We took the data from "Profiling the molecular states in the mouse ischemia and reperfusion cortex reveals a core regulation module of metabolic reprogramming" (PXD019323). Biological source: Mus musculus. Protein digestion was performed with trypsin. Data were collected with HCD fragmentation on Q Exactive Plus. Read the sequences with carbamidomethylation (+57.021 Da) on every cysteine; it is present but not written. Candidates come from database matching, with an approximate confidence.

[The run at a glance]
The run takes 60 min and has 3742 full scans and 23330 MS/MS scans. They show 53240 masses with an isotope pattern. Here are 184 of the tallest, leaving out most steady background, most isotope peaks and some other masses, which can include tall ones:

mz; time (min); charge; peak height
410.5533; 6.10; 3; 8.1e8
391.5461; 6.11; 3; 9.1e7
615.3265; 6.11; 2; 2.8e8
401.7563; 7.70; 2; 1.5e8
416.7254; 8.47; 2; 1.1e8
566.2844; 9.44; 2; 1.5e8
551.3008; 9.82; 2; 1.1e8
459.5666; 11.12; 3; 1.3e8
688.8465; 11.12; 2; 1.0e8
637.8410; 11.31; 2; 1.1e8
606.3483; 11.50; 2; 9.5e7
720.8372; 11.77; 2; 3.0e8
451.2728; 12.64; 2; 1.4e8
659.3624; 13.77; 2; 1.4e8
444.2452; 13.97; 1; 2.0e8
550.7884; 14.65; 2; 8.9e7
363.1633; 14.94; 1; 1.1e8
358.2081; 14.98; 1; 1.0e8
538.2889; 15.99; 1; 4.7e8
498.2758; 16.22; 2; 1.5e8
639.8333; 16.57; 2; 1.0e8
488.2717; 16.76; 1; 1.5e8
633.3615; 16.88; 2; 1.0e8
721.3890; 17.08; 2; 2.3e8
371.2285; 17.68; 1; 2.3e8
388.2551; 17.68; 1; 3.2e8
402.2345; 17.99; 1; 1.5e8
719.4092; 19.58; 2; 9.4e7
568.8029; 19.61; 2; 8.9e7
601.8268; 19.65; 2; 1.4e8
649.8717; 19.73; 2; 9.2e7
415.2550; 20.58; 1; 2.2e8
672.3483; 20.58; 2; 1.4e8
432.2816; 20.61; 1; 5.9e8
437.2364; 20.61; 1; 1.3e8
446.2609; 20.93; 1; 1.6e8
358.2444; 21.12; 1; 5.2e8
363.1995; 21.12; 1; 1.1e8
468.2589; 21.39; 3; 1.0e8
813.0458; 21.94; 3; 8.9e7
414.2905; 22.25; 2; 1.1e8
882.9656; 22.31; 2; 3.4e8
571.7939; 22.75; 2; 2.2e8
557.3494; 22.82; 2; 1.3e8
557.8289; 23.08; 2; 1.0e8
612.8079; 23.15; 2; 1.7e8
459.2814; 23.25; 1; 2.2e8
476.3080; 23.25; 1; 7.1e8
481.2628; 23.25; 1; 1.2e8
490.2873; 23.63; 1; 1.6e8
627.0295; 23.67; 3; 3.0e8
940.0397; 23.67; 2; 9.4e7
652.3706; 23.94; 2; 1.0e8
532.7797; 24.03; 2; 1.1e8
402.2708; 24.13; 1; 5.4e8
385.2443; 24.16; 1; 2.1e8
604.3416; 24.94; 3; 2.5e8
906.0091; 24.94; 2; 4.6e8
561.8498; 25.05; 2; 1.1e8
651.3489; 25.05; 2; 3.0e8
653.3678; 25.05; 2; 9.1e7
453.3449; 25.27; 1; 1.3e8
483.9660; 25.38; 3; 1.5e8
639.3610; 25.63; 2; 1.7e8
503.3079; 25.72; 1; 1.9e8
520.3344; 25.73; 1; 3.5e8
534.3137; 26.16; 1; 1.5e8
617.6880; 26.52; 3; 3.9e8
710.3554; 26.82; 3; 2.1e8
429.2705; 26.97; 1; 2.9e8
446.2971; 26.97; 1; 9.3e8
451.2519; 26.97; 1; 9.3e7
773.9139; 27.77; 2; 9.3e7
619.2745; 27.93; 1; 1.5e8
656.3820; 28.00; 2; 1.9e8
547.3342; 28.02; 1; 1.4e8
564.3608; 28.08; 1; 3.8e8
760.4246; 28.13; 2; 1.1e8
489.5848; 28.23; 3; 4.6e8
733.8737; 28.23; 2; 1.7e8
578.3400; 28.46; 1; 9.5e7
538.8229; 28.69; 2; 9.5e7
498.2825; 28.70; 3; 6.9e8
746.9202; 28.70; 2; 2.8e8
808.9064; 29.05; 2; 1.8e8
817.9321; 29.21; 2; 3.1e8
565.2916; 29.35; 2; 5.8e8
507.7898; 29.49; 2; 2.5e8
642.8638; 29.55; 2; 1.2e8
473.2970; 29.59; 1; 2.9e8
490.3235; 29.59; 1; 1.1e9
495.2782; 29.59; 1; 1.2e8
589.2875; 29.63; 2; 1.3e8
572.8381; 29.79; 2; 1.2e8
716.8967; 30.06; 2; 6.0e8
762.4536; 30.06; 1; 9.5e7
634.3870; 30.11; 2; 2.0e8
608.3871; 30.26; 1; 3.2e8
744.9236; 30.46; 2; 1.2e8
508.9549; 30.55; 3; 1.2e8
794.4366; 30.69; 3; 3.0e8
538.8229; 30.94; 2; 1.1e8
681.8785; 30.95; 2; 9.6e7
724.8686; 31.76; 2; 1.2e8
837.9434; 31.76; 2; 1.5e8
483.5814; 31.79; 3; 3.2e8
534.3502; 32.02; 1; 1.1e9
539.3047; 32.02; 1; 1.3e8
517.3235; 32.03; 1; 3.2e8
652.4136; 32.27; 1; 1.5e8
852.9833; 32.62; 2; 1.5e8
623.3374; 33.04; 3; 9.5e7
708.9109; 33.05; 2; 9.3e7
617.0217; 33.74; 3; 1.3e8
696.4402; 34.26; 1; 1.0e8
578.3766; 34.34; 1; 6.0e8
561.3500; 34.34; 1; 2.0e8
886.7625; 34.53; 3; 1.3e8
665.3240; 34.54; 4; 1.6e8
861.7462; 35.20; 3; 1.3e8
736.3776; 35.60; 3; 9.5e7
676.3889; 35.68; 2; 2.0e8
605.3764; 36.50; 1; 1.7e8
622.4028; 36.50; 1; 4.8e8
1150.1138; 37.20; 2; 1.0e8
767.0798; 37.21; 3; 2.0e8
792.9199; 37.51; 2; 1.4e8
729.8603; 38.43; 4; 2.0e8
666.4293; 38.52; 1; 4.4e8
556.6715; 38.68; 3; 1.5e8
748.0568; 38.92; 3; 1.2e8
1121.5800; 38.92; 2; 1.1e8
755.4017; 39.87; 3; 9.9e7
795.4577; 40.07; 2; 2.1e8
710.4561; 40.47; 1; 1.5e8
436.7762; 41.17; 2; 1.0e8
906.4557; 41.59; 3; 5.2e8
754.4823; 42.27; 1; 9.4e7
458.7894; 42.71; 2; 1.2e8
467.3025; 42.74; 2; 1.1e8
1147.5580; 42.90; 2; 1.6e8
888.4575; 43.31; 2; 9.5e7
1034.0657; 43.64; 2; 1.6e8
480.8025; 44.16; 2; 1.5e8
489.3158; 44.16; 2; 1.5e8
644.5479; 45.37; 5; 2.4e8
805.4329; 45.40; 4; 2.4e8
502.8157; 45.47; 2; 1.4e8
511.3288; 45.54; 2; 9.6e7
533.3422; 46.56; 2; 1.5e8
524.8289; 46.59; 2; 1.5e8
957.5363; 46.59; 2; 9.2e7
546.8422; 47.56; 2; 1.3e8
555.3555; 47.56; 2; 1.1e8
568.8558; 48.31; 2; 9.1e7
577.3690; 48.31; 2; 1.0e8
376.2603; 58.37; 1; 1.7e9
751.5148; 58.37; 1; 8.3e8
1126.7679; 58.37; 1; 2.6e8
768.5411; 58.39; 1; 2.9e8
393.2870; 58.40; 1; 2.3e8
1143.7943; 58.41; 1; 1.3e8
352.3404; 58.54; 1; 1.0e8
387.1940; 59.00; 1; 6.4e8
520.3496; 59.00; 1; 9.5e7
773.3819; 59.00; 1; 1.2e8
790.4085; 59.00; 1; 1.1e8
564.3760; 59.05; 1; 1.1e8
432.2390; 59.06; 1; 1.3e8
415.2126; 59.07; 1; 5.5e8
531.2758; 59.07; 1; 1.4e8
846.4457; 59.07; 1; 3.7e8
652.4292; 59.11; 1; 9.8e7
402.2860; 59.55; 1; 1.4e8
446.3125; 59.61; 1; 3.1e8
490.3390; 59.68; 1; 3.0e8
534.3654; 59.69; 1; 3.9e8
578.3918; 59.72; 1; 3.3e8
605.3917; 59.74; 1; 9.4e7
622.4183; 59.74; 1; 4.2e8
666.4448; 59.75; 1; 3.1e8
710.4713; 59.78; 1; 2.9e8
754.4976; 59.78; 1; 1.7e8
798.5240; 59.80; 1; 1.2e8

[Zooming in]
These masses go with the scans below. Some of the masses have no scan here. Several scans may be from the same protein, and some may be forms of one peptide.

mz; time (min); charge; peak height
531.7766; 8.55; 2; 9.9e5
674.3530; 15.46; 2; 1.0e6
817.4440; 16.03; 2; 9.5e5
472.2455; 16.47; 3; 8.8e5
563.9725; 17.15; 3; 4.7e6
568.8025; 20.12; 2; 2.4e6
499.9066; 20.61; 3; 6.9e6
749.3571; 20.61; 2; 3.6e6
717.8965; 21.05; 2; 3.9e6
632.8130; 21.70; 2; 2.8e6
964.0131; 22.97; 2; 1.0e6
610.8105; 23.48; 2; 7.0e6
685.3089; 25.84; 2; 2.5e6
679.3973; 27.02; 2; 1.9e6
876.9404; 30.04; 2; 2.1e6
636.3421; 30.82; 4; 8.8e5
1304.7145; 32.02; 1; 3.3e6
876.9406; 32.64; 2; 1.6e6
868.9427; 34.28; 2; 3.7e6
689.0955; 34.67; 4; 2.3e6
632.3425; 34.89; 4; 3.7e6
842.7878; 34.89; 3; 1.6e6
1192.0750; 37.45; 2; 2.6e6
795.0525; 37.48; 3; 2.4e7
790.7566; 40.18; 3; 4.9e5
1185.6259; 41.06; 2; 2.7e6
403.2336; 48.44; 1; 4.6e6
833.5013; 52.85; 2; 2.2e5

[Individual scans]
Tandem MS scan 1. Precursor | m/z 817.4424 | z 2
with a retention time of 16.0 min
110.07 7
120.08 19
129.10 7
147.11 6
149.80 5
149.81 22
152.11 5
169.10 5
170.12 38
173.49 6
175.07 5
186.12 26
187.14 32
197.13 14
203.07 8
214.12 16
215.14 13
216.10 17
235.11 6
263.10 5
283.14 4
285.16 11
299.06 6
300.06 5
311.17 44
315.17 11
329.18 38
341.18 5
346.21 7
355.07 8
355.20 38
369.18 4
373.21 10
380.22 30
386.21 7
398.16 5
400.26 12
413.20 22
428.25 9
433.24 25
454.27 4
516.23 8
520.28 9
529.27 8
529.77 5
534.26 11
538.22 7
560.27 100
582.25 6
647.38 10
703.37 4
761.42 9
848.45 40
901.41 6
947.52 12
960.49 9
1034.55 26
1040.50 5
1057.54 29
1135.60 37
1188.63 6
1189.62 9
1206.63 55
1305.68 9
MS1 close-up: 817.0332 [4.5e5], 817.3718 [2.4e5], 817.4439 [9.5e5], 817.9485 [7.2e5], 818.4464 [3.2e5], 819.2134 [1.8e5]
Labelled peaks:
* 129.10 = y1-18
* 147.11 = y1
* 186.12 = int(NV-28)
* 187.14 = a2
* 197.13 = b2-18
* 214.12 = int(NV)
* 215.14 = b2
* 216.10 = int(TN)
* 285.16 = int(NVA)
* 311.17 = b3-18
* 315.17 = int(TNV)
* 329.18 = b3
* 346.21 = y3
* 386.21 = int(TNVA)
* 400.26 = a4
* 428.25 = b4
* 433.24 = y4
* 647.38 = y5
* 761.42 = y6
* 848.45 = y7
* 947.52 = y8
* 1034.55 = y9
* 1135.60 = y10
* 1188.63 = y11-18
* 1189.62 = y11-17
* 1206.63 = y11
* 1305.68 = y12
Peptide matches:
#1 LTNVATSVSNK[hydroxyisobutyryl]SQAK (90%)

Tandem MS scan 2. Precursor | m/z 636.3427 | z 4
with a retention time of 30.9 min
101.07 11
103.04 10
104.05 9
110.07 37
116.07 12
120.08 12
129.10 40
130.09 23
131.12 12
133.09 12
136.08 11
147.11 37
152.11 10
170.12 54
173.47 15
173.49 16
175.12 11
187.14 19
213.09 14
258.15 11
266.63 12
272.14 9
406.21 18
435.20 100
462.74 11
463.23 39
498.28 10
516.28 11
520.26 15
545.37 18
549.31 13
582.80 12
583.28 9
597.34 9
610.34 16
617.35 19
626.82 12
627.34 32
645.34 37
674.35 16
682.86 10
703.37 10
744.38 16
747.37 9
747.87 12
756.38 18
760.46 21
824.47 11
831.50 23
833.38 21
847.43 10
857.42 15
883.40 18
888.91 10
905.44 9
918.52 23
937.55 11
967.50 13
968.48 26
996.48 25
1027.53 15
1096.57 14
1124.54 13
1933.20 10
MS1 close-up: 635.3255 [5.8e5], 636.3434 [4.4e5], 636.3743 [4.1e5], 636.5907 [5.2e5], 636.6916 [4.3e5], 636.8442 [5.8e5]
Labelled peaks:
* 101.07 = imm(Q)
* 104.05 = imm(M)
* 110.07 = imm(H)
* 129.10 = y1-18
* 130.09 = y1-17
* 136.08 = imm(Y)
* 147.11 = y1
* 213.09 = int(PD)
* 266.63 = b4^2
* 272.14 = b2
* 435.20 = b3
* 545.37 = y4
* 582.80 = b10^2
* 617.35 = a5
* 645.34 = b5
* 674.35 = b12-17^2
* 682.86 = b12^2
* 703.37 = y19^3
* 747.37 = b13-18^2
* 747.87 = b13-17^2
* 756.38 = b13^2
* 760.46 = y6
* 831.50 = y7
* 847.43 = b15-18^2
* 857.42 = b7
* 918.52 = y8
* 1027.53 = b9
Peptide matches:
#1 RDYPLPDVAHVTM[Oxidation]LSASQK[hydroxyisobutyryl]ALK (85%)
#2 anything else (15%)

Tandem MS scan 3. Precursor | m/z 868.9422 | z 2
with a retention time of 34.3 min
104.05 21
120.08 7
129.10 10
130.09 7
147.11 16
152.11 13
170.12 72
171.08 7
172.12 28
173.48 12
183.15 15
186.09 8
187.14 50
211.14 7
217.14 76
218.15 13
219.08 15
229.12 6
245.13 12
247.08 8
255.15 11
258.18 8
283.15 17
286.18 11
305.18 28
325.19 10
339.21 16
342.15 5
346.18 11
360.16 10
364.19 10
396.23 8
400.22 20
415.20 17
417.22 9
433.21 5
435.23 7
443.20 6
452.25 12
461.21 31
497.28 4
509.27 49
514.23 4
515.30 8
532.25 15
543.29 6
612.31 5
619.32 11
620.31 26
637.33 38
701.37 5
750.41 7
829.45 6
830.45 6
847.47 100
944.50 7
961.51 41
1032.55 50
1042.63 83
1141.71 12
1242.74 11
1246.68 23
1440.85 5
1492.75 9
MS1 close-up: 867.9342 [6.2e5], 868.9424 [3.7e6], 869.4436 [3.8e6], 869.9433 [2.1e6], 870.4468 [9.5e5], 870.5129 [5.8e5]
Labelled peaks:
* 104.05 = imm(M)
* 120.08 = imm(F)
* 129.10 = y1-18
* 130.09 = y1-17
* 147.11 = y1
* 183.15 = int(PI-28)
* 186.09 = int(AN)
* 211.14 = int(PI)
* 217.14 = a2
* 218.15 = y2
* 219.08 = int(DM-28)
* 229.12 = int(LD)
* 245.13 = b2
* 247.08 = int(DM)
* 258.18 = int(K[hydroxyisobutyryl]A-28)
* 286.18 = int(K[hydroxyisobutyryl]A)
* 305.18 = y3
* 325.19 = int(NPI)
* 339.21 = int(PIQ)
* 342.15 = b3-18
* 346.18 = int(MK[hydroxyisobutyryl])
* 360.16 = b3
* 396.23 = int(ANPI)
* 400.22 = int(K[hydroxyisobutyryl]AN)
* 417.22 = int(MK[hydroxyisobutyryl]A)
* 452.25 = y4
* 461.21 = int(DMK[hydroxyisobutyryl])
* 497.28 = int(K[hydroxyisobutyryl]ANP)
* 509.27 = y5
* 532.25 = int(DMK[hydroxyisobutyryl]A)
* 543.29 = int(PIQGF)
* 619.32 = y6-18
* 620.31 = y6-17
* 637.33 = y6
* 750.41 = y7
* 830.45 = y8-17
* 847.47 = y8
* 944.50 = y9-17
* 961.51 = y9
* 1032.55 = y10
* 1246.68 = y11
* 1492.75 = y13
Peptide matches:
#1 MLDMK[hydroxyisobutyryl]ANPIQGFSAK (90%)

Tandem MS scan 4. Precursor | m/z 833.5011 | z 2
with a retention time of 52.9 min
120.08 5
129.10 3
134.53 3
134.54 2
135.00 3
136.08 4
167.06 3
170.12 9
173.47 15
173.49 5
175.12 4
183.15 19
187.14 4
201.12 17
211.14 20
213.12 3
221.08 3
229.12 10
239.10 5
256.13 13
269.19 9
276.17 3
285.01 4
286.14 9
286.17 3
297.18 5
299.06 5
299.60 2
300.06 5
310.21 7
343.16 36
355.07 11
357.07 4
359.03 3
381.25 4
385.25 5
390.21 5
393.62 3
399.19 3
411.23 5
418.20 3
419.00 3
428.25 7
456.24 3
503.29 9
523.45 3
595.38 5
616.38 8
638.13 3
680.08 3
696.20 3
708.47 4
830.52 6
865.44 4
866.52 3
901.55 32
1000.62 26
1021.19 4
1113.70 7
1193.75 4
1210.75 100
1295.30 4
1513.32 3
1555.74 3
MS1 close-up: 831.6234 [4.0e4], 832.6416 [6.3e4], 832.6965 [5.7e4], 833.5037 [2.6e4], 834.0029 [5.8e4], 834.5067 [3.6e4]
Labelled peaks:
* 175.12 = y1
* 183.15 = int(LP-28)
* 201.12 = a2
* 211.14 = int(LP)
* 229.12 = b2
* 276.17 = y2
* 286.14 = b3
* 286.17 = int(AK[hydroxyisobutyryl])
* 310.21 = int(PIV)
* 343.16 = b4
* 381.25 = int(GLPI)
* 385.25 = int(VAK[hydroxyisobutyryl])
* 390.21 = y3
* 428.25 = a5
* 456.24 = b5
* 503.29 = y4
* 595.38 = int(PIVAK[hydroxyisobutyryl])
* 616.38 = y5
* 708.47 = int(PIVAK[hydroxyisobutyryl]I)
* 830.52 = y6
* 901.55 = y7
* 1000.62 = y8
* 1113.70 = y9
* 1210.75 = y10
Peptide matches:
#1 DLGGLPIVAK[hydroxyisobutyryl]ILNTR (90%)

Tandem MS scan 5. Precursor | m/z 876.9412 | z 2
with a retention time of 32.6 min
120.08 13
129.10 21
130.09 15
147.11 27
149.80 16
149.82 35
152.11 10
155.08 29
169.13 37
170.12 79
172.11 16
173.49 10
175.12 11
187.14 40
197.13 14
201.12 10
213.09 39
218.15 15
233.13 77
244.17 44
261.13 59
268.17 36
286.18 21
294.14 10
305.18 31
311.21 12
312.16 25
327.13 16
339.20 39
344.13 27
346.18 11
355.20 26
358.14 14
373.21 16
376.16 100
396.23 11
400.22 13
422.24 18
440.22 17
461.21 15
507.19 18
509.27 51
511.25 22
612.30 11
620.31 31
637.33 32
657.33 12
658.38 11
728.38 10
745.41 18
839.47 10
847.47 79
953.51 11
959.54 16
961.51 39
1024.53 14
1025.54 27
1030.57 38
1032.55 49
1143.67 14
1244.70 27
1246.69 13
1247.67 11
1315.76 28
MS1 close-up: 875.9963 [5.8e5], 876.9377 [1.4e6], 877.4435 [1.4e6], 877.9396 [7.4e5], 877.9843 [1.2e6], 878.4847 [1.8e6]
Compared with scan 3, the neutral mass is about 16.00 Da heavier. Shared peaks include that scan's y2, y3, y5, y6, y8, y9, y10 and y11. Moved by the same mass: that scan's b2 to 261.13, b3 to 376.16.
Labelled peaks:
* 120.08 = imm(F)
* 129.10 = y1-18
* 130.09 = y1-17
* 147.11 = y1
* 197.13 = b2-64
* 201.12 = y2-17
* 218.15 = y2
* 233.13 = a2
* 261.13 = b2
* 286.18 = int(K[hydroxyisobutyryl]A)
* 305.18 = y3
* 312.16 = b3-64
* 339.20 = int(PIQ)
* 346.18 = int(MK[hydroxyisobutyryl])
* 358.14 = b3-18
* 376.16 = b3
* 396.23 = int(ANPI)
* 400.22 = int(K[hydroxyisobutyryl]AN)
* 461.21 = int(DMK[hydroxyisobutyryl])
* 507.19 = b4
* 509.27 = y5
* 620.31 = y6-17
* 637.33 = y6
* 657.33 = b5-64
* 847.47 = y8
* 961.51 = y9
* 1032.55 = y10
* 1246.69 = y11
Peptide matches:
#1 M[Oxidation]LDMK[hydroxyisobutyryl]ANPIQGFSAK (90%)

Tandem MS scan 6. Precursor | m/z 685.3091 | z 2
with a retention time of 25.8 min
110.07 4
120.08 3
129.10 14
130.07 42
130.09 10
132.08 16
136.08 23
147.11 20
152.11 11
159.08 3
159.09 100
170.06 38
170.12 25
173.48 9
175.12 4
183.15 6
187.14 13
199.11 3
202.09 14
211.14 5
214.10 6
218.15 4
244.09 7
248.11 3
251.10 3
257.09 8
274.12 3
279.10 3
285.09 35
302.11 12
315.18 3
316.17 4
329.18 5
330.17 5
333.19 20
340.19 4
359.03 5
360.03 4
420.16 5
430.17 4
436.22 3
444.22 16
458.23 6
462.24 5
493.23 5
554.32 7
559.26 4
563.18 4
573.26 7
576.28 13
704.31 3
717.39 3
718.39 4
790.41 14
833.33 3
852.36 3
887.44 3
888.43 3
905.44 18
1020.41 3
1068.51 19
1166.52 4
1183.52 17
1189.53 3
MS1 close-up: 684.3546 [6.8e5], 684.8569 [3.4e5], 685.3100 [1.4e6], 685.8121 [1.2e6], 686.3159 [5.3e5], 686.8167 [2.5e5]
Labelled peaks:
* 129.10 = y1-18
* 130.09 = y1-17
* 136.08 = imm(Y)
* 147.11 = y1
* 159.09 = imm(W)
* 244.09 = int(NE)
* 251.10 = int(DY-28)
* 274.12 = a2
* 279.10 = int(DY)
* 302.11 = b2
* 315.18 = y2-18
* 316.17 = y2-17
* 329.18 = int(K[hydroxyisobutyryl]N)
* 330.17 = int(DK[hydroxyisobutyryl])
* 333.19 = y2
* 430.17 = int(NEW)
* 444.22 = y3-18
* 462.24 = y3
* 493.23 = int(YDK[hydroxyisobutyryl])
* 559.26 = y4-17
* 576.28 = y4
* 790.41 = y5
* 887.44 = y6-18
* 905.44 = y6
* 1020.41 = b7-17
* 1068.51 = y7
* 1166.52 = y8-17
* 1183.52 = y8
Peptide matches:
#1 WDYDK[hydroxyisobutyryl]NEWK (90%)

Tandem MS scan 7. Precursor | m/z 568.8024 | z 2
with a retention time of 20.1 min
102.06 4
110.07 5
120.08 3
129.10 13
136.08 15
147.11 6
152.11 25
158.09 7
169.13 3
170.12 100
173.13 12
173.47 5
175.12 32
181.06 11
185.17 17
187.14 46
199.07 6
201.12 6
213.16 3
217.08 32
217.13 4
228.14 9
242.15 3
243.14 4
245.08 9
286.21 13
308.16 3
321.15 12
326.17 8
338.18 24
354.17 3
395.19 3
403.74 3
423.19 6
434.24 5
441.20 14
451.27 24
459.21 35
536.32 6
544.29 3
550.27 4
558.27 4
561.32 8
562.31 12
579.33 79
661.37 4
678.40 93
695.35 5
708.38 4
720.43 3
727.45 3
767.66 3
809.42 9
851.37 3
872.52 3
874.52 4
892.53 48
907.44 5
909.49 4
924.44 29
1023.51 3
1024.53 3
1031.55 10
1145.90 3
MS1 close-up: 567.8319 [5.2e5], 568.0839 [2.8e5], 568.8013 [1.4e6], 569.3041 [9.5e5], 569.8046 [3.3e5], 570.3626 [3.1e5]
Labelled peaks:
* 102.06 = imm(E)
* 136.08 = imm(Y)
* 158.09 = y1-17
* 175.12 = y1
* 217.08 = a2
* 228.14 = int(VQ)
* 242.15 = int(QL)
* 245.08 = b2
* 321.15 = y2-17
* 338.18 = y2
* 434.24 = y3-17
* 441.20 = b3-18
* 451.27 = y3
* 459.21 = b3
* 558.27 = b4
* 561.32 = y4-18
* 579.33 = y4
* 661.37 = y5-17
* 678.40 = y5
* 892.53 = y6
Peptide matches:
#1 DEK[hydroxyisobutyryl]VQLYR (90%)

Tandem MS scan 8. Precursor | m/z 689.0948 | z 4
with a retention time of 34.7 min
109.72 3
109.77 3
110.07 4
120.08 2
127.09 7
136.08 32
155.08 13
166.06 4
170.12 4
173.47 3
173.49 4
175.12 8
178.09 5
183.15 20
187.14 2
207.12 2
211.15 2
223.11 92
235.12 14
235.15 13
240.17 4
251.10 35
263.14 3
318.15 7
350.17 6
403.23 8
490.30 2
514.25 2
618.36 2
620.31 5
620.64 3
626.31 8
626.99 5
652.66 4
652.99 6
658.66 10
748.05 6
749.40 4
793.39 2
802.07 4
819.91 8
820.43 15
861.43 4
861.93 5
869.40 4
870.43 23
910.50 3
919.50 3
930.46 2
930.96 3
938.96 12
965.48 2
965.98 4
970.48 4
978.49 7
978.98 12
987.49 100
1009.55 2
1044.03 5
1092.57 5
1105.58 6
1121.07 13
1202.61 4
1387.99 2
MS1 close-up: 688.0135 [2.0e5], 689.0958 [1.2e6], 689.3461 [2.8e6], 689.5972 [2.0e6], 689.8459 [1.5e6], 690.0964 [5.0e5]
Labelled peaks:
* 110.07 = imm(H)
* 120.08 = imm(F)
* 127.09 = int(GP-28)
* 136.08 = imm(Y)
* 155.08 = int(GP)
* 175.12 = y1
* 183.15 = int(PI-28)
* 207.12 = int(PH-28)
* 211.15 = int(PI)
* 223.11 = a2
* 235.12 = int(PH)
* 235.15 = int(YV-28)
* 251.10 = b2
* 263.14 = int(YV)
* 318.15 = int(YGP)
* 350.17 = b3
* 490.30 = y3
* 618.36 = y4
* 626.31 = y14^3
* 658.66 = y15^3
* 749.40 = y5
* 802.07 = y19^3
* 819.91 = y12^2
* 820.43 = y6
* 861.43 = y13-18^2
* 861.93 = y13-17^2
* 870.43 = y13^2
* 919.50 = y7
* 930.46 = y14-17^2
* 930.96 = y14-17^2 isotope
* 938.96 = y14^2
* 978.49 = y15-18^2
* 978.98 = y15-17^2
* 987.49 = y15^2
* 1044.03 = y16^2
* 1092.57 = y17^2
* 1105.58 = y8
* 1121.07 = y18^2
* 1202.61 = y19^2
Peptide matches:
#1 SYVYGPIPHTFDRDWVAMQTK[hydroxyisobutyryl]R (90%)

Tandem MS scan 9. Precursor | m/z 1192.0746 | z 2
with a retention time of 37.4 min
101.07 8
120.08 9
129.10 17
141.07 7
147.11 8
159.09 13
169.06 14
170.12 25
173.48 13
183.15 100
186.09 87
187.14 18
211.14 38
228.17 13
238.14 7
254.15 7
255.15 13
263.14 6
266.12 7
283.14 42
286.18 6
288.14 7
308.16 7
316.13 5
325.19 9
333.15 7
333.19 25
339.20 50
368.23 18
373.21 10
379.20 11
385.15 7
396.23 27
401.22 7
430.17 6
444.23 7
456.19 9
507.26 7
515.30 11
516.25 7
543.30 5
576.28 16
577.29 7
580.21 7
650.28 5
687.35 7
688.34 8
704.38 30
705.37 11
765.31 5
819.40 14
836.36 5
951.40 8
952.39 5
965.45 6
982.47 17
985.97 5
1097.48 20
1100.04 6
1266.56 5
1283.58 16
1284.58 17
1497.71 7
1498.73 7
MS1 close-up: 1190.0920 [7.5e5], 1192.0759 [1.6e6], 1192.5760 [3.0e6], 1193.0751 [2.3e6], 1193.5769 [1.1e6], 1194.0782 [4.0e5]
Compared with scan 6, the neutral mass is about 1013.53 Da heavier. The peaks in common include that scan's y1, y2 and y4.
Labelled peaks:
* 101.07 = imm(Q)
* 120.08 = imm(F)
* 129.10 = y1-18
* 147.11 = y1
* 159.09 = imm(W)
* 169.06 = b2-17
* 183.15 = int(PI-28)
* 186.09 = b2
* 211.14 = int(PI)
* 255.15 = a3
* 266.12 = b3-17
* 283.14 = b3
* 286.18 = int(AK[hydroxyisobutyryl])
* 288.14 = int(EW-28)
* 316.13 = int(EW)
* 325.19 = int(NPI)
* 333.15 = int(QGF)
* 333.19 = y2
* 339.20 = int(PIQ)
* 368.23 = a4
* 379.20 = b4-17
* 396.23 = b4
* 401.22 = int(K[hydroxyisobutyryl]W)
* 430.17 = int(NEW)
* 444.23 = y3-18
* 507.26 = b5-17
* 516.25 = int(K[hydroxyisobutyryl]WD)
* 543.30 = int(PIQGF)
* 576.28 = y4
* 580.21 = int(WDYD)
* 687.35 = y5-17
* 704.38 = y5
* 819.40 = y6
* 965.45 = y7-17
* 982.47 = y7
* 1097.48 = y8
* 1266.56 = y9-17
* 1283.58 = y9
* 1284.58 = y9 isotope
* 1497.71 = y10
* 1498.73 = y10 isotope
Peptide matches:
#1 ANPIQGFSAK[hydroxyisobutyryl]WDYDKNEWK (90%)

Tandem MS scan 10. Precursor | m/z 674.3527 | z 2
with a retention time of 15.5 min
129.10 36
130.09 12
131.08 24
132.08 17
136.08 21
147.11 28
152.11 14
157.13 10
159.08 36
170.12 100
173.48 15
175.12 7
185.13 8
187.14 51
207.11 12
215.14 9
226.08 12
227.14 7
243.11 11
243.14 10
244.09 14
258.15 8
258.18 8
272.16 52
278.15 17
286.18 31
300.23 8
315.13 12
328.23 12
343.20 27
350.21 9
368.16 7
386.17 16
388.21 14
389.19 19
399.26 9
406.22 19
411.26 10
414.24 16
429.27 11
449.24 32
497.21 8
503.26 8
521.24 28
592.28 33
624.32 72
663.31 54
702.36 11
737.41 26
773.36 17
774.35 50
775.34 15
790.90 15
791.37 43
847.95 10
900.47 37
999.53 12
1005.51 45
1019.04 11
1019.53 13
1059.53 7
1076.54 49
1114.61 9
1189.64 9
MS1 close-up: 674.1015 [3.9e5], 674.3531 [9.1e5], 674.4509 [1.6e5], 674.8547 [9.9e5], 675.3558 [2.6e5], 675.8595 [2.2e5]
Labelled peaks:
* 129.10 = y1-18
* 130.09 = y1-17
* 131.08 = a2
* 147.11 = y1
* 157.13 = int(AI-28)
* 159.08 = b2
* 185.13 = int(AI)
* 244.09 = int(DQ)
* 258.18 = int(AK[hydroxyisobutyryl]-28)
* 272.16 = b3
* 278.15 = y2
* 286.18 = int(AK[hydroxyisobutyryl])
* 315.13 = int(ADQ)
* 343.20 = b4
* 386.17 = int(QAAD)
* 388.21 = y3-18
* 389.19 = y3-17
* 399.26 = int(IAK[hydroxyisobutyryl])
* 406.22 = y3
* 414.24 = b8^2
* 503.26 = y8^2
* 521.24 = y4
* 592.28 = y5
* 663.31 = y6
* 773.36 = y7-18
* 774.35 = y7-17
* 791.37 = y7
* 1005.51 = y8
* 1059.53 = y9-17
* 1076.54 = y9
* 1189.64 = y10
Peptide matches:
#1 SAIAK[hydroxyisobutyryl]QAADQMK (90%)

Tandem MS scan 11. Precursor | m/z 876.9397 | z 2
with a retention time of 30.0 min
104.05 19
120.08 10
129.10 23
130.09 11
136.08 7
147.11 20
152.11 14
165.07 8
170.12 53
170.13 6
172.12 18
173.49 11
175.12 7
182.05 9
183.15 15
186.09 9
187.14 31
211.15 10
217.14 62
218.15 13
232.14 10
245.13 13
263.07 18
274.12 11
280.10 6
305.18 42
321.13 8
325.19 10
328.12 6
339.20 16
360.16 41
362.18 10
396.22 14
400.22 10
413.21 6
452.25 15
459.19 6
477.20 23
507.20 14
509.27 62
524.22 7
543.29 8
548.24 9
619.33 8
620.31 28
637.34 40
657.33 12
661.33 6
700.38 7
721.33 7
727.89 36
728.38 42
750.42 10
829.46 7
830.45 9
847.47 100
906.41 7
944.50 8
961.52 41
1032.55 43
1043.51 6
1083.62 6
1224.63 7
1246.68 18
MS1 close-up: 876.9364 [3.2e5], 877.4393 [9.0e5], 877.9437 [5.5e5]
The same precursor as scan 5, but 3 min earlier. A modification may sit on another residue here, which would move the fragments between the two sites. Recurring here: that scan's y2, y3, y5, y6, y8, y9, y10 and y11.
Labelled peaks:
* 104.05 = imm(M)
* 120.08 = imm(F)
* 129.10 = y1-18
* 130.09 = y1-17
* 147.11 = y1
* 183.15 = int(PI-28)
* 186.09 = int(AN)
* 211.15 = int(PI)
* 217.14 = a2
* 218.15 = y2
* 245.13 = b2
* 263.07 = int(DM[Oxidation])
* 305.18 = y3
* 325.19 = int(NPI)
* 339.20 = int(PIQ)
* 360.16 = b3
* 362.18 = int(M[Oxidation]K[hydroxyisobutyryl])
* 396.22 = int(ANPI)
* 400.22 = int(K[hydroxyisobutyryl]AN)
* 452.25 = y4
* 477.20 = int(DM[Oxidation]K[hydroxyisobutyryl])
* 507.20 = b4
* 509.27 = y5
* 543.29 = int(PIQGF)
* 548.24 = int(DM[Oxidation]K[hydroxyisobutyryl]A)
* 619.33 = y6-18
* 620.31 = y6-17
* 637.34 = y6
* 657.33 = b5-64
* 721.33 = b5
* 750.42 = y7
* 829.46 = y8-18
* 830.45 = y8-17
* 847.47 = y8
* 906.41 = b7
* 961.52 = y9
* 1032.55 = y10
* 1246.68 = y11
Peptide matches:
#1 MLDM[Oxidation]K[hydroxyisobutyryl]ANPIQGFSAK (90%)

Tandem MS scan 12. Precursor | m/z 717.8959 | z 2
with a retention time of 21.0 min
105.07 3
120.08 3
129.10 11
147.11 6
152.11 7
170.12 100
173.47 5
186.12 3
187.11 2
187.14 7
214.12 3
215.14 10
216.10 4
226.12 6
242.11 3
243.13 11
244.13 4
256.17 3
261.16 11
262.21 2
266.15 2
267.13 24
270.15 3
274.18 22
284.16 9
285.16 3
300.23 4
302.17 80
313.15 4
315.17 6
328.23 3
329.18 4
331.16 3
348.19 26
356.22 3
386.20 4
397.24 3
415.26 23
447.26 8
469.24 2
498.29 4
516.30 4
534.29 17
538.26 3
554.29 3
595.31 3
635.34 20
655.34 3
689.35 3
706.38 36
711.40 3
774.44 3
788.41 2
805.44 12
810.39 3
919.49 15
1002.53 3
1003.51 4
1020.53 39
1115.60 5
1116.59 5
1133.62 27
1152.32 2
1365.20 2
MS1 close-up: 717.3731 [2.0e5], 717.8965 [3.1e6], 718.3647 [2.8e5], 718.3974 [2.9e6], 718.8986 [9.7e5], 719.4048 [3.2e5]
Labelled peaks:
* 129.10 = y1-18
* 147.11 = y1
* 186.12 = int(NV-28)
* 187.11 = int(SV)
* 187.14 = int(LT-28)
* 214.12 = int(NV)
* 215.14 = int(LT)
* 216.10 = int(TN)
* 244.13 = y2-17
* 261.16 = y2
* 274.18 = a2
* 284.16 = b2-18
* 285.16 = int(NVA)
* 300.23 = int(K[hydroxyisobutyryl]L-28)
* 302.17 = b2
* 315.17 = int(TNV)
* 328.23 = int(K[hydroxyisobutyryl]L)
* 329.18 = int(LTN)
* 331.16 = y3-17
* 348.19 = y3
* 386.20 = int(TNVA)
* 397.24 = b3-18
* 415.26 = b3
* 447.26 = y4
* 498.29 = b4-18
* 516.30 = b4
* 534.29 = y5
* 635.34 = y6
* 689.35 = y7-17
* 706.38 = y7
* 711.40 = b6-18
* 788.41 = y8-17
* 805.44 = y8
* 919.49 = y9
* 1002.53 = y10-18
* 1003.51 = y10-17
* 1020.53 = y10
* 1115.60 = y11-18
* 1116.59 = y11-17
* 1133.62 = y11
Peptide matches:
#1 SK[hydroxyisobutyryl]LTNVATSVSNK (90%)

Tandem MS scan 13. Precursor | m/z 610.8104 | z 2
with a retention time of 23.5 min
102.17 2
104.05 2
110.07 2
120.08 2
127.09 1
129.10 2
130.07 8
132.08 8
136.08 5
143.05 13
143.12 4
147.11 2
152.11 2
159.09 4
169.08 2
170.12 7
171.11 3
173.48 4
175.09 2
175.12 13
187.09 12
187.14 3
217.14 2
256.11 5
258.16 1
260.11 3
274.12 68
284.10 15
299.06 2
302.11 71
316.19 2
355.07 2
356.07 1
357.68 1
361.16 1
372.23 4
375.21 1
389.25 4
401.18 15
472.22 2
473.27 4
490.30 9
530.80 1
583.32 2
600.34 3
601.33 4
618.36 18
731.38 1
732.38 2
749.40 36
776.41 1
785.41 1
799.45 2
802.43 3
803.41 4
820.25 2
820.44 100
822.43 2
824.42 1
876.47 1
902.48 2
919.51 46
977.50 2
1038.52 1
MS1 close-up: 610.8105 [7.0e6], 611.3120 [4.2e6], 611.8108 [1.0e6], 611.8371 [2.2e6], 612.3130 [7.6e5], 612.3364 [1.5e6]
Relative to scan 8, the neutral mass is about 1532.74 Da lighter. The peaks in common include scan 8's y1, y3, y4, y5, y6 and y7.
Labelled peaks:
* 104.05 = imm(M)
* 143.12 = int(VA-28)
* 159.09 = imm(W)
* 171.11 = int(VA)
* 175.12 = y1
* 260.11 = int(MQ)
* 274.12 = a2
* 284.10 = b2-18
* 302.11 = b2
* 316.19 = int(TK[hydroxyisobutyryl])
* 361.16 = int(MQT)
* 372.23 = y2-17
* 375.21 = y5^2
* 389.25 = y2
* 401.18 = b3
* 472.22 = b4
* 473.27 = y3-17
* 490.30 = y3
* 600.34 = y4-18
* 601.33 = y4-17
* 618.36 = y4
* 731.38 = y5-18
* 732.38 = y5-17
* 749.40 = y5
* 802.43 = y6-18
* 803.41 = y6-17
* 820.44 = y6
* 902.48 = y7-17
* 919.51 = y7
Peptide matches:
#1 DWVAMQTK[hydroxyisobutyryl]R (90%)

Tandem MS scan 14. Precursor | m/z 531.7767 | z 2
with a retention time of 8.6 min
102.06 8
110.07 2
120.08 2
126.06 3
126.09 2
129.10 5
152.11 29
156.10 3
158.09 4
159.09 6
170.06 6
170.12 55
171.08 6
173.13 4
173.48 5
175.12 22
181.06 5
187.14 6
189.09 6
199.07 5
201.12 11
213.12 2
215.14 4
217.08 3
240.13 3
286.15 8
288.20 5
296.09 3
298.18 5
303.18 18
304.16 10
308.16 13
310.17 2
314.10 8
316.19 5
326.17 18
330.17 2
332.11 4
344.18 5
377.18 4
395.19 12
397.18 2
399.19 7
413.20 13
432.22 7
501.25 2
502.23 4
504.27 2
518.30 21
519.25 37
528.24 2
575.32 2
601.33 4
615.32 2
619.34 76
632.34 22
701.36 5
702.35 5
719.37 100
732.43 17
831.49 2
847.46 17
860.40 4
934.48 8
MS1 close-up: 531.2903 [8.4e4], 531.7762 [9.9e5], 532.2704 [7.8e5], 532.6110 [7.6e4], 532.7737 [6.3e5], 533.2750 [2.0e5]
Labelled peaks:
* 102.06 = a1
* 158.09 = y1-17
* 173.13 = int(SL-28)
* 175.12 = y1
* 189.09 = int(SE-28)
* 199.07 = int(SE-18)
* 201.12 = int(SL)
* 217.08 = int(SE)
* 286.15 = y2-17
* 303.18 = y2
* 308.16 = y5-17^2
* 316.19 = a2
* 326.17 = b2-18
* 330.17 = int(LSE)
* 344.18 = b2
* 413.20 = b3-18
* 432.22 = y3
* 502.23 = y4-17
* 519.25 = y4
* 615.32 = y5-17
* 632.34 = y5
* 701.36 = y6-18
* 719.37 = y6
Peptide matches:
#1 EK[hydroxyisobutyryl]SLSEQR (90%)

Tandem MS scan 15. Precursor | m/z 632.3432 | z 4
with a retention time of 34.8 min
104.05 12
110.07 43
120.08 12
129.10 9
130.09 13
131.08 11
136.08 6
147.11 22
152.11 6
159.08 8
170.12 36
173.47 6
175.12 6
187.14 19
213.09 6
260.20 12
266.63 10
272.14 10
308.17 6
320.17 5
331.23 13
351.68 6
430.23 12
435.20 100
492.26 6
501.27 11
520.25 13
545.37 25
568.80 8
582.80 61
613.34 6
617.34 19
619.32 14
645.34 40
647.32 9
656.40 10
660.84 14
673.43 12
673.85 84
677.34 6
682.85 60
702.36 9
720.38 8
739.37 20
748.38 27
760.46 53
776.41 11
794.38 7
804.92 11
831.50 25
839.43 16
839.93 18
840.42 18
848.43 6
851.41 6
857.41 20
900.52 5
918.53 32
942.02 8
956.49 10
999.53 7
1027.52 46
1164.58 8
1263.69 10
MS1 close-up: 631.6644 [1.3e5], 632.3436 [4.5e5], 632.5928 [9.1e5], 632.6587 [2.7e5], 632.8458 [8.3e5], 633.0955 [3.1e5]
Against scan 2, this peptide measures about 16.00 Da lighter. The peaks in common include scan 2's b9, b10^2, b12^2, y1, y4, y6, y7 and y8. Shifted by that mass, divided by the ion's charge: scan 2's b13^2 to 748.38.
Labelled peaks:
* 104.05 = imm(M)
* 110.07 = imm(H)
* 129.10 = y1-18
* 130.09 = y1-17
* 131.08 = int(SA-28)
* 136.08 = imm(Y)
* 147.11 = y1
* 159.08 = int(SA)
* 213.09 = int(PD)
* 260.20 = y2
* 266.63 = b4^2
* 272.14 = b2
* 308.17 = int(VAH)
* 331.23 = y3
* 430.23 = int(SQK[hydroxyisobutyryl])
* 435.20 = b3
* 501.27 = int(ASQK[hydroxyisobutyryl])
* 520.25 = int(PDVAH)
* 545.37 = y4
* 582.80 = b10^2
* 617.34 = a5
* 619.32 = int(PDVAHV)
* 645.34 = b5
* 656.40 = y5-17
* 673.43 = y5
* 673.85 = b12-18^2
* 682.85 = b12^2
* 739.37 = b13-18^2
* 748.38 = b13^2
* 760.46 = y6
* 804.92 = b14^2
* 831.50 = y7
* 839.43 = b15-18^2
* 839.93 = b15-17^2
* 848.43 = b15^2
* 857.41 = b7
* 900.52 = y8-18
* 918.53 = y8
* 956.49 = b8
* 999.53 = a9
* 1027.52 = b9
* 1164.58 = b10
* 1263.69 = y11
Peptide matches:
#1 RDYPLPDVAHVTMLSASQK[hydroxyisobutyryl]ALK (90%)

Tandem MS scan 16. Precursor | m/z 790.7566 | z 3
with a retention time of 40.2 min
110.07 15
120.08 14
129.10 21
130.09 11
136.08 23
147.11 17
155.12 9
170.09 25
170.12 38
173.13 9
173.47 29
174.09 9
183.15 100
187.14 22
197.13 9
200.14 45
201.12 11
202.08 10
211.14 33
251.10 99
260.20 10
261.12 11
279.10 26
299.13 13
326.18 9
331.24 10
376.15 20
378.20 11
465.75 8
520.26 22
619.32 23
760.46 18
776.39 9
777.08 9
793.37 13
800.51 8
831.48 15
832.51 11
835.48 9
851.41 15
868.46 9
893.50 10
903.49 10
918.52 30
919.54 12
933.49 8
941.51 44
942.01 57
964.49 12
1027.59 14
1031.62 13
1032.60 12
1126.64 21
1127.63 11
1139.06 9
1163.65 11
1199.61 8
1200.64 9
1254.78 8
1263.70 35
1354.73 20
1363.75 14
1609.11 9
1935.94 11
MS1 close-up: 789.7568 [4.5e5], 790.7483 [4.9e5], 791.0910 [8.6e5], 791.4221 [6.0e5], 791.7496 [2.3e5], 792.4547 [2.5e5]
Compared with scan 15, the neutral mass is about 156.10 Da lighter. Recurring here: that scan's y1, y2, y3, y6, y7, y8 and y11. Moved by the same mass: scan 15's b3 to 279.10 (b2 here).
Labelled peaks:
* 110.07 = imm(H)
* 129.10 = y1-18
* 130.09 = y1-17
* 136.08 = imm(Y)
* 147.11 = y1
* 251.10 = a2
* 260.20 = y2
* 279.10 = b2
* 326.18 = int(LPD)
* 331.24 = y3
* 376.15 = b3
* 520.26 = int(PDVAH)
* 619.32 = int(PDVAHV)
* 760.46 = y6
* 831.48 = y7
* 835.48 = y15^2
* 918.52 = y8
* 941.51 = y17^2
* 942.01 = y17^2 isotope
* 1031.62 = y9
* 1263.70 = y11
Peptide matches:
#1 DYPLPDVAHVTMLSASQK[hydroxyisobutyryl]ALK (80%)
#2 anything else (20%)

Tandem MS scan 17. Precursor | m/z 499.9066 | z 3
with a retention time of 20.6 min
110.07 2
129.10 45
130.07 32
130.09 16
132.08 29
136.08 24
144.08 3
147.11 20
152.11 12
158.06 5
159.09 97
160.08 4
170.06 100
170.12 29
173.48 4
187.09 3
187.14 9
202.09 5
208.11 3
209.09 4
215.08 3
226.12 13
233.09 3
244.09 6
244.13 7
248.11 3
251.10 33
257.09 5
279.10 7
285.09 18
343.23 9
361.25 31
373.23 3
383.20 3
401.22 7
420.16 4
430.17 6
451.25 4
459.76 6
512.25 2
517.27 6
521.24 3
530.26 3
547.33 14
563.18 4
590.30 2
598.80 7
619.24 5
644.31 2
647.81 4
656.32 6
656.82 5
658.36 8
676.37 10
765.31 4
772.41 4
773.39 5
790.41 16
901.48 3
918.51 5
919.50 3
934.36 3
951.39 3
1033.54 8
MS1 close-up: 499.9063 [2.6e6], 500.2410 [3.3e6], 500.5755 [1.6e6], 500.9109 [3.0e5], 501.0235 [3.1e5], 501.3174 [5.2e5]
Compared with scan 6, the neutral mass is about 128.09 Da heavier. Recurring here: that scan's y1. Moved by the same mass: that scan's y5 to 918.51 (y6 here), y6 to 1033.54 (y7 here).
Labelled peaks:
* 129.10 = y1-18
* 130.09 = y1-17
* 136.08 = imm(Y)
* 147.11 = y1
* 159.09 = imm(W)
* 244.09 = int(NE)
* 244.13 = int(DK)
* 251.10 = int(DY-28)
* 279.10 = int(DY)
* 343.23 = y2-18
* 361.25 = y2
* 373.23 = int(WK[hydroxyisobutyryl]-28)
* 401.22 = int(WK[hydroxyisobutyryl])
* 430.17 = int(NEW)
* 451.25 = y6-17^2
* 459.76 = y6^2
* 512.25 = int(EWK[hydroxyisobutyryl]-18)
* 517.27 = y7^2
* 521.24 = int(YDKN)
* 530.26 = int(EWK[hydroxyisobutyryl])
* 547.33 = y3
* 590.30 = y8-17^2
* 598.80 = y8^2
* 644.31 = int(NEWK[hydroxyisobutyryl])
* 647.81 = y9-17^2
* 656.32 = y9^2
* 658.36 = y4-18
* 676.37 = y4
* 772.41 = y5-18
* 773.39 = y5-17
* 790.41 = y5
* 901.48 = y6-17
* 918.51 = y6
* 934.36 = b7-17
* 951.39 = b7
* 1033.54 = y7
Peptide matches:
#1 WDYDKNEWK[hydroxyisobutyryl]K (90%)

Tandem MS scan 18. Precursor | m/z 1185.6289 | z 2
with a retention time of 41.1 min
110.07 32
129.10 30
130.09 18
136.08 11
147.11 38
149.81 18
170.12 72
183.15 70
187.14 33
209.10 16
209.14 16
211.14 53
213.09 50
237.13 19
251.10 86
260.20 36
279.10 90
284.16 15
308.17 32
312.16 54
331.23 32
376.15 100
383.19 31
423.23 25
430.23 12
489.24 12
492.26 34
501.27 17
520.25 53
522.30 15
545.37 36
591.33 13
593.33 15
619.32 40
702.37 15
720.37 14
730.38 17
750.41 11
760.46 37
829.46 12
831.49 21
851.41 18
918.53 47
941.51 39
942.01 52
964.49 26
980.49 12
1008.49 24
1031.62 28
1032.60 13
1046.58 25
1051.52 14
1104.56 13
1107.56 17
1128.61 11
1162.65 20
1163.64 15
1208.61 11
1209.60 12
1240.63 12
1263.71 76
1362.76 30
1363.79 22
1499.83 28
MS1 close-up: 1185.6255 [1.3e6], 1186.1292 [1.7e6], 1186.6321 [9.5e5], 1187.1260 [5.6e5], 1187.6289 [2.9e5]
Against scan 15, the neutral mass is about 156.10 Da lighter. Recurring here: that scan's y1, y2, y3, y4, y6, y7, y8 and y11. Shifted by that mass: scan 15's b3 to 279.10 (b2 here), b5 to 489.24 (b4 here), b10 to 1008.49 (b9 here).
Labelled peaks:
* 110.07 = imm(H)
* 129.10 = y1-18
* 130.09 = y1-17
* 136.08 = imm(Y)
* 147.11 = y1
* 183.15 = int(PL-28)
* 209.10 = int(AH)
* 209.14 = int(HV-28)
* 211.14 = int(PL)
* 213.09 = int(PD)
* 237.13 = int(HV)
* 251.10 = a2
* 260.20 = y2
* 279.10 = b2
* 308.17 = int(VAH)
* 312.16 = int(PDV)
* 331.23 = y3
* 376.15 = b3
* 383.19 = int(PDVA)
* 423.23 = int(PLPD)
* 430.23 = int(SQK[hydroxyisobutyryl])
* 489.24 = b4
* 501.27 = int(ASQK[hydroxyisobutyryl])
* 520.25 = int(PDVAH)
* 545.37 = y4
* 593.33 = int(PLPDVA)
* 619.32 = int(PDVAHV)
* 750.41 = y13^2
* 760.46 = y6
* 831.49 = y7
* 918.53 = y8
* 941.51 = y17^2
* 942.01 = y17^2 isotope
* 980.49 = a9
* 1008.49 = b9
* 1031.62 = y9
* 1046.58 = y19^2
* 1107.56 = b10
* 1162.65 = y10
* 1208.61 = b11
* 1209.60 = b11 isotope
* 1263.71 = y11
* 1362.76 = y12
* 1499.83 = y13
Peptide matches:
#1 DYPLPDVAHVTMLSASQK[hydroxyisobutyryl]ALK (90%)

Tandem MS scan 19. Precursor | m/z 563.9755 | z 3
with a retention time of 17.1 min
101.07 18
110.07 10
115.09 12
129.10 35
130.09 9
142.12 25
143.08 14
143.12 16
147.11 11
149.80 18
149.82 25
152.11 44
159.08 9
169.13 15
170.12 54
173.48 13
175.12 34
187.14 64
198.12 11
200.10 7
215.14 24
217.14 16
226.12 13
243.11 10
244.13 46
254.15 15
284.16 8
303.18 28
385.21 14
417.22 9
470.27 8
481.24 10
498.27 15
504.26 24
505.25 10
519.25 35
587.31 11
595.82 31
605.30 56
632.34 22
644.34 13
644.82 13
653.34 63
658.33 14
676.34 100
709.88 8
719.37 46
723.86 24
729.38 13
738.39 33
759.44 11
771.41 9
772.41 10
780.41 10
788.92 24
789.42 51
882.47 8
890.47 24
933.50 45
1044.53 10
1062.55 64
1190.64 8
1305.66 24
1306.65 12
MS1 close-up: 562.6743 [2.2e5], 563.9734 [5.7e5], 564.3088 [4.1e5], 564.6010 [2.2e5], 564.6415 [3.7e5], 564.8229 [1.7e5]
Compared with scan 14, this peptide measures about 627.37 Da heavier. Recurring here: that scan's y1, y2, y4, y5 and y6.
Labelled peaks:
* 101.07 = imm(Q)
* 159.08 = int(TG)
* 175.12 = y1
* 187.14 = a2
* 215.14 = b2
* 244.13 = int(DK)
* 254.15 = b3-18
* 303.18 = y2
* 519.25 = y4
* 587.31 = y9-17^2
* 595.82 = y9^2
* 632.34 = y5
* 644.34 = y10-18^2
* 644.82 = y10-17^2
* 653.34 = y10^2
* 709.88 = y11^2
* 719.37 = y6
* 729.38 = y12-18^2
* 738.39 = y12^2
* 780.41 = y13-17^2
* 788.92 = y13^2
* 933.50 = y7
* 1044.53 = y8-18
* 1062.55 = y8
* 1190.64 = y9
* 1305.66 = y10
Peptide matches:
#1 LTGLDKEK[hydroxyisobutyryl]SLSEQR (90%)

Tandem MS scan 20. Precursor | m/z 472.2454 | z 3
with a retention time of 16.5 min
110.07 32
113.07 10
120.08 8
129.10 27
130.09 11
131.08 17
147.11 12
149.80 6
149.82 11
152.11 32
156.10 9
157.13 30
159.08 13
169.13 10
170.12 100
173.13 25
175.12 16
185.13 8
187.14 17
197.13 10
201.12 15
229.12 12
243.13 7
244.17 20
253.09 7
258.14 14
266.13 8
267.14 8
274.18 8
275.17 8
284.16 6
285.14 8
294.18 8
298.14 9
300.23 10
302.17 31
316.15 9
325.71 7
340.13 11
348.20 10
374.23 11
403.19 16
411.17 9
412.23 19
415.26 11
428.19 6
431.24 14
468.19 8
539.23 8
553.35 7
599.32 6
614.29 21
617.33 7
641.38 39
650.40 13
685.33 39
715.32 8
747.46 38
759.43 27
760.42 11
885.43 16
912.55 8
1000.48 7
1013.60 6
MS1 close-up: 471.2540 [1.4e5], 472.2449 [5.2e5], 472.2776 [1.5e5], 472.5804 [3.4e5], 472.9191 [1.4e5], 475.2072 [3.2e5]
Labelled peaks:
* 110.07 = imm(H)
* 129.10 = y1-18
* 130.09 = y1-17
* 147.11 = y1
* 258.14 = y2-17
* 274.18 = a2
* 275.17 = y2
* 284.16 = b2-18
* 298.14 = int(LDS-18)
* 302.17 = b2
* 316.15 = int(LDS)
* 340.13 = int(SDH)
* 411.17 = int(ASDH)
* 412.23 = y3
* 415.26 = b3
* 468.19 = int(SDHQ)
* 614.29 = y5
* 617.33 = b5
* 685.33 = y6
* 885.43 = y8
* 1000.48 = y9
Peptide matches:
#1 SK[hydroxyisobutyryl]LDSLASDHQK (90%)

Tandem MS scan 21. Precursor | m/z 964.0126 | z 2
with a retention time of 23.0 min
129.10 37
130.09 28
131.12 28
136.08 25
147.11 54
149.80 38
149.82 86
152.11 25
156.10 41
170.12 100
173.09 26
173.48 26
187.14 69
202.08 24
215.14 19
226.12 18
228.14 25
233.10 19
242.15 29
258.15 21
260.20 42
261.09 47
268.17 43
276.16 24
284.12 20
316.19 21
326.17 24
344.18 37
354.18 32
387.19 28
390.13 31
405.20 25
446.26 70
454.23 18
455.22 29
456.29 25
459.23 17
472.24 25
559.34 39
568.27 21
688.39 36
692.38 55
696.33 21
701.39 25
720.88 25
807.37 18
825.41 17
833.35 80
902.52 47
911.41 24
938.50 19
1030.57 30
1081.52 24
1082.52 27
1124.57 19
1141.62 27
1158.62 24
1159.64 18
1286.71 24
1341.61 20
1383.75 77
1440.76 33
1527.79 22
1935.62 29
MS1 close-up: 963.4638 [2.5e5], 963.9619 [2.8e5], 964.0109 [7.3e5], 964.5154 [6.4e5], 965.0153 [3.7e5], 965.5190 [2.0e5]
Labelled peaks:
* 129.10 = y1-18
* 130.09 = y1-17
* 147.11 = y1
* 173.09 = b2
* 226.12 = int(PGA)
* 260.20 = y2
* 268.17 = b3-18
* 354.18 = int(PGAQ)
* 446.26 = y4
* 454.23 = int(QK[hydroxyisobutyryl]E-18)
* 472.24 = int(QK[hydroxyisobutyryl]E)
* 559.34 = y5
* 688.39 = y6
* 692.38 = y12^2
* 720.88 = y13^2
* 825.41 = b16-18^2
* 902.52 = y7
* 1030.57 = y8
* 1141.62 = y9-17
* 1158.62 = y9
* 1286.71 = y11
* 1383.75 = y12
* 1440.76 = y13
* 1527.79 = y14
Peptide matches:
#1 ATLNSGPGAQQK[hydroxyisobutyryl]EIGELK (90%)

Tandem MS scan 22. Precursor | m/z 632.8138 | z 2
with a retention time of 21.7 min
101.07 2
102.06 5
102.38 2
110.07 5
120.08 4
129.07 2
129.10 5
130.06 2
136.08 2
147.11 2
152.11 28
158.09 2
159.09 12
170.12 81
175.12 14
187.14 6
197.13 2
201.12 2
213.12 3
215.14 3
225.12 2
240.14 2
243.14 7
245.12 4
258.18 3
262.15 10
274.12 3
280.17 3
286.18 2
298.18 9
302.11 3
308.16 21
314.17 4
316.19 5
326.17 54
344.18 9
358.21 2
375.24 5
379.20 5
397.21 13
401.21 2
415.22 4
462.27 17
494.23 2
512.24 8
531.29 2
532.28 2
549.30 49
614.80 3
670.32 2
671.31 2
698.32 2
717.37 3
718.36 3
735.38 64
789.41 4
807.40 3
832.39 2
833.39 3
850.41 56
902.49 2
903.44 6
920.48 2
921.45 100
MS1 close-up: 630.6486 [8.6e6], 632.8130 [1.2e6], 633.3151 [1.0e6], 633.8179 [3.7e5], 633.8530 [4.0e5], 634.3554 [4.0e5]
Labelled peaks:
* 102.06 = a1
* 158.09 = y1-17
* 159.09 = imm(W)
* 175.12 = y1
* 201.12 = int(SL)
* 245.12 = y2-17
* 258.18 = int(K[hydroxyisobutyryl]A-28)
* 262.15 = y2
* 286.18 = int(K[hydroxyisobutyryl]A)
* 302.11 = int(DW)
* 316.19 = a2
* 326.17 = b2-18
* 344.18 = b2
* 358.21 = y3-17
* 375.24 = y3
* 397.21 = b3-18
* 415.22 = b3
* 462.27 = y4
* 512.24 = b4-18
* 531.29 = y5-18
* 532.28 = y5-17
* 549.30 = y5
* 698.32 = b5-18
* 717.37 = y6-18
* 735.38 = y6
* 832.39 = y7-18
* 850.41 = y7
* 903.44 = y8-18
* 921.45 = y8
Peptide matches:
#1 EK[hydroxyisobutyryl]ADWSSLSR (90%)

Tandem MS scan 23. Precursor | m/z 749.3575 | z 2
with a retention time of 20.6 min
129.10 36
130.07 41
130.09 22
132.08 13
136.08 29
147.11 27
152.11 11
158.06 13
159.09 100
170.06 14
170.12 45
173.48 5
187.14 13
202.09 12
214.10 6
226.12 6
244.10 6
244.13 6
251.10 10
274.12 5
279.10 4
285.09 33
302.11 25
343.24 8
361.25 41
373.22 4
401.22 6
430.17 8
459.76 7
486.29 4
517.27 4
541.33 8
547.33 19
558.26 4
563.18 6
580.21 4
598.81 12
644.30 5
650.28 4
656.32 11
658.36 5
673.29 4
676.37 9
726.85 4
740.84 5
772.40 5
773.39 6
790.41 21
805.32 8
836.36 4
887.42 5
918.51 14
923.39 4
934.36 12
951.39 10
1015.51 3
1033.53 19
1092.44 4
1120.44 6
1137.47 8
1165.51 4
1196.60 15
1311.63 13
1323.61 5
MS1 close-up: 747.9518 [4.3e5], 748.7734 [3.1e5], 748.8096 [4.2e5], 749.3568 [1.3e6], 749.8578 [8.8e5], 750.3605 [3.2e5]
Same neutral mass as scan 17, at another charge and at about the same time. The peaks in common include that scan's y4, y5, y6, y6^2, y7, y7^2, y8^2 and y9^2.
Labelled peaks:
* 129.10 = y1-18
* 130.09 = y1-17
* 136.08 = imm(Y)
* 147.11 = y1
* 159.09 = imm(W)
* 244.10 = int(NE)
* 244.13 = int(DK)
* 251.10 = int(DY-28)
* 274.12 = a2
* 279.10 = int(DY)
* 302.11 = b2
* 343.24 = y2-18
* 361.25 = y2
* 373.22 = int(WK[hydroxyisobutyryl]-28)
* 401.22 = int(WK[hydroxyisobutyryl])
* 430.17 = int(NEW)
* 459.76 = y6^2
* 517.27 = y7^2
* 547.33 = y3
* 580.21 = b4
* 598.81 = y8^2
* 644.30 = int(NEWK[hydroxyisobutyryl])
* 656.32 = y9^2
* 658.36 = y4-18
* 676.37 = y4
* 740.84 = p-17^2
* 772.40 = y5-18
* 773.39 = y5-17
* 790.41 = y5
* 805.32 = b6-17
* 918.51 = y6
* 923.39 = a7
* 934.36 = b7-17
* 951.39 = b7
* 1033.53 = y7
* 1120.44 = b8-17
* 1137.47 = b8
* 1196.60 = y8
* 1311.63 = y9
Peptide matches:
#1 WDYDKNEWK[hydroxyisobutyryl]K (90%)

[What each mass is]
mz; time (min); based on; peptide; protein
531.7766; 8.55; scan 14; EK[hydroxyisobutyryl]SLSEQR; Clip2
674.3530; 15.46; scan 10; SAIAK[hydroxyisobutyryl]QAADQMK; Rdx
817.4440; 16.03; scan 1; LTNVATSVSNK[hydroxyisobutyryl]SQAK; Slc32a1
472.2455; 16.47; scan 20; SK[hydroxyisobutyryl]LDSLASDHQK; Clip2
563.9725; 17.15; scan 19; LTGLDKEK[hydroxyisobutyryl]SLSEQR; Clip2
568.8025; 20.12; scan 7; DEK[hydroxyisobutyryl]VQLYR; Cox4i1
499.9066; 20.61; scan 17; WDYDKNEWK[hydroxyisobutyryl]K; Cox4i1
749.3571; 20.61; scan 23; WDYDKNEWK[hydroxyisobutyryl]K; Cox4i1
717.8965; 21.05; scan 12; SK[hydroxyisobutyryl]LTNVATSVSNK; Slc32a1
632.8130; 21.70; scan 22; EK[hydroxyisobutyryl]ADWSSLSR; Cox4i1
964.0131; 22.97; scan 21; ATLNSGPGAQQK[hydroxyisobutyryl]EIGELK; Clip2
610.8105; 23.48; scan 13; DWVAMQTK[hydroxyisobutyryl]R; Cox4i1
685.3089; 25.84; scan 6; WDYDK[hydroxyisobutyryl]NEWK; Cox4i1
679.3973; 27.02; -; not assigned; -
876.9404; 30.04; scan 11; MLDM[Oxidation]K[hydroxyisobutyryl]ANPIQGFSAK; Cox4i1
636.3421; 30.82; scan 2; RDYPLPDVAHVTM[Oxidation]LSASQK[hydroxyisobutyryl]ALK; Cox4i1
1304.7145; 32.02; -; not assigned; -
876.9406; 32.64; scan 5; M[Oxidation]LDMK[hydroxyisobutyryl]ANPIQGFSAK; Cox4i1
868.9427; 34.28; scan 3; MLDMK[hydroxyisobutyryl]ANPIQGFSAK; Cox4i1
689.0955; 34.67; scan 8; SYVYGPIPHTFDRDWVAMQTK[hydroxyisobutyryl]R; Cox4i1
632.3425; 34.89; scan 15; RDYPLPDVAHVTMLSASQK[hydroxyisobutyryl]ALK; Cox4i1
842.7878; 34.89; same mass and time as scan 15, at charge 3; RDYPLPDVAHVTMLSASQK[hydroxyisobutyryl]ALK; Cox4i1
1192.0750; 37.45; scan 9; ANPIQGFSAK[hydroxyisobutyryl]WDYDKNEWK; Cox4i1
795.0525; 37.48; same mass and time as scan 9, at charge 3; ANPIQGFSAK[hydroxyisobutyryl]WDYDKNEWK; Cox4i1
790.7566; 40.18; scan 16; DYPLPDVAHVTMLSASQK[hydroxyisobutyryl]ALK (uncertain); Cox4i1, if the peptide is right
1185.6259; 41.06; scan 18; DYPLPDVAHVTMLSASQK[hydroxyisobutyryl]ALK; Cox4i1
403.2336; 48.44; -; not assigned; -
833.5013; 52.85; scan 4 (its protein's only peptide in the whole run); DLGGLPIVAK[hydroxyisobutyryl]ILNTR; Armcx3 (rests on one peptide)

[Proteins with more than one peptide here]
- Scans 1 and 12: 2 peptides of Vesicular inhibitory amino acid transporter (Slc32a1, O35633). These scans cover residues 7-23 of its 525 residues.
- Scans 2, 3, 5, 6, 7, 8, 9, 11, 13, 15, 17, 18, 22 and 23: 10 peptides of Cytochrome c oxidase subunit 4 isoform 1, mitochondrial (Cox4i1, P19783). These scans cover residues 42-63, 66-83 and 123-169 of its 169 residues. Scan 16 may belong here too.
- Scans 14, 19, 20 and 21: 4 peptides of CAP-Gly domain-containing linker protein 2 (Clip2, Q9Z0H8). These scans cover residues 616-627, 634-651 and 958-971 of its 1047 residues.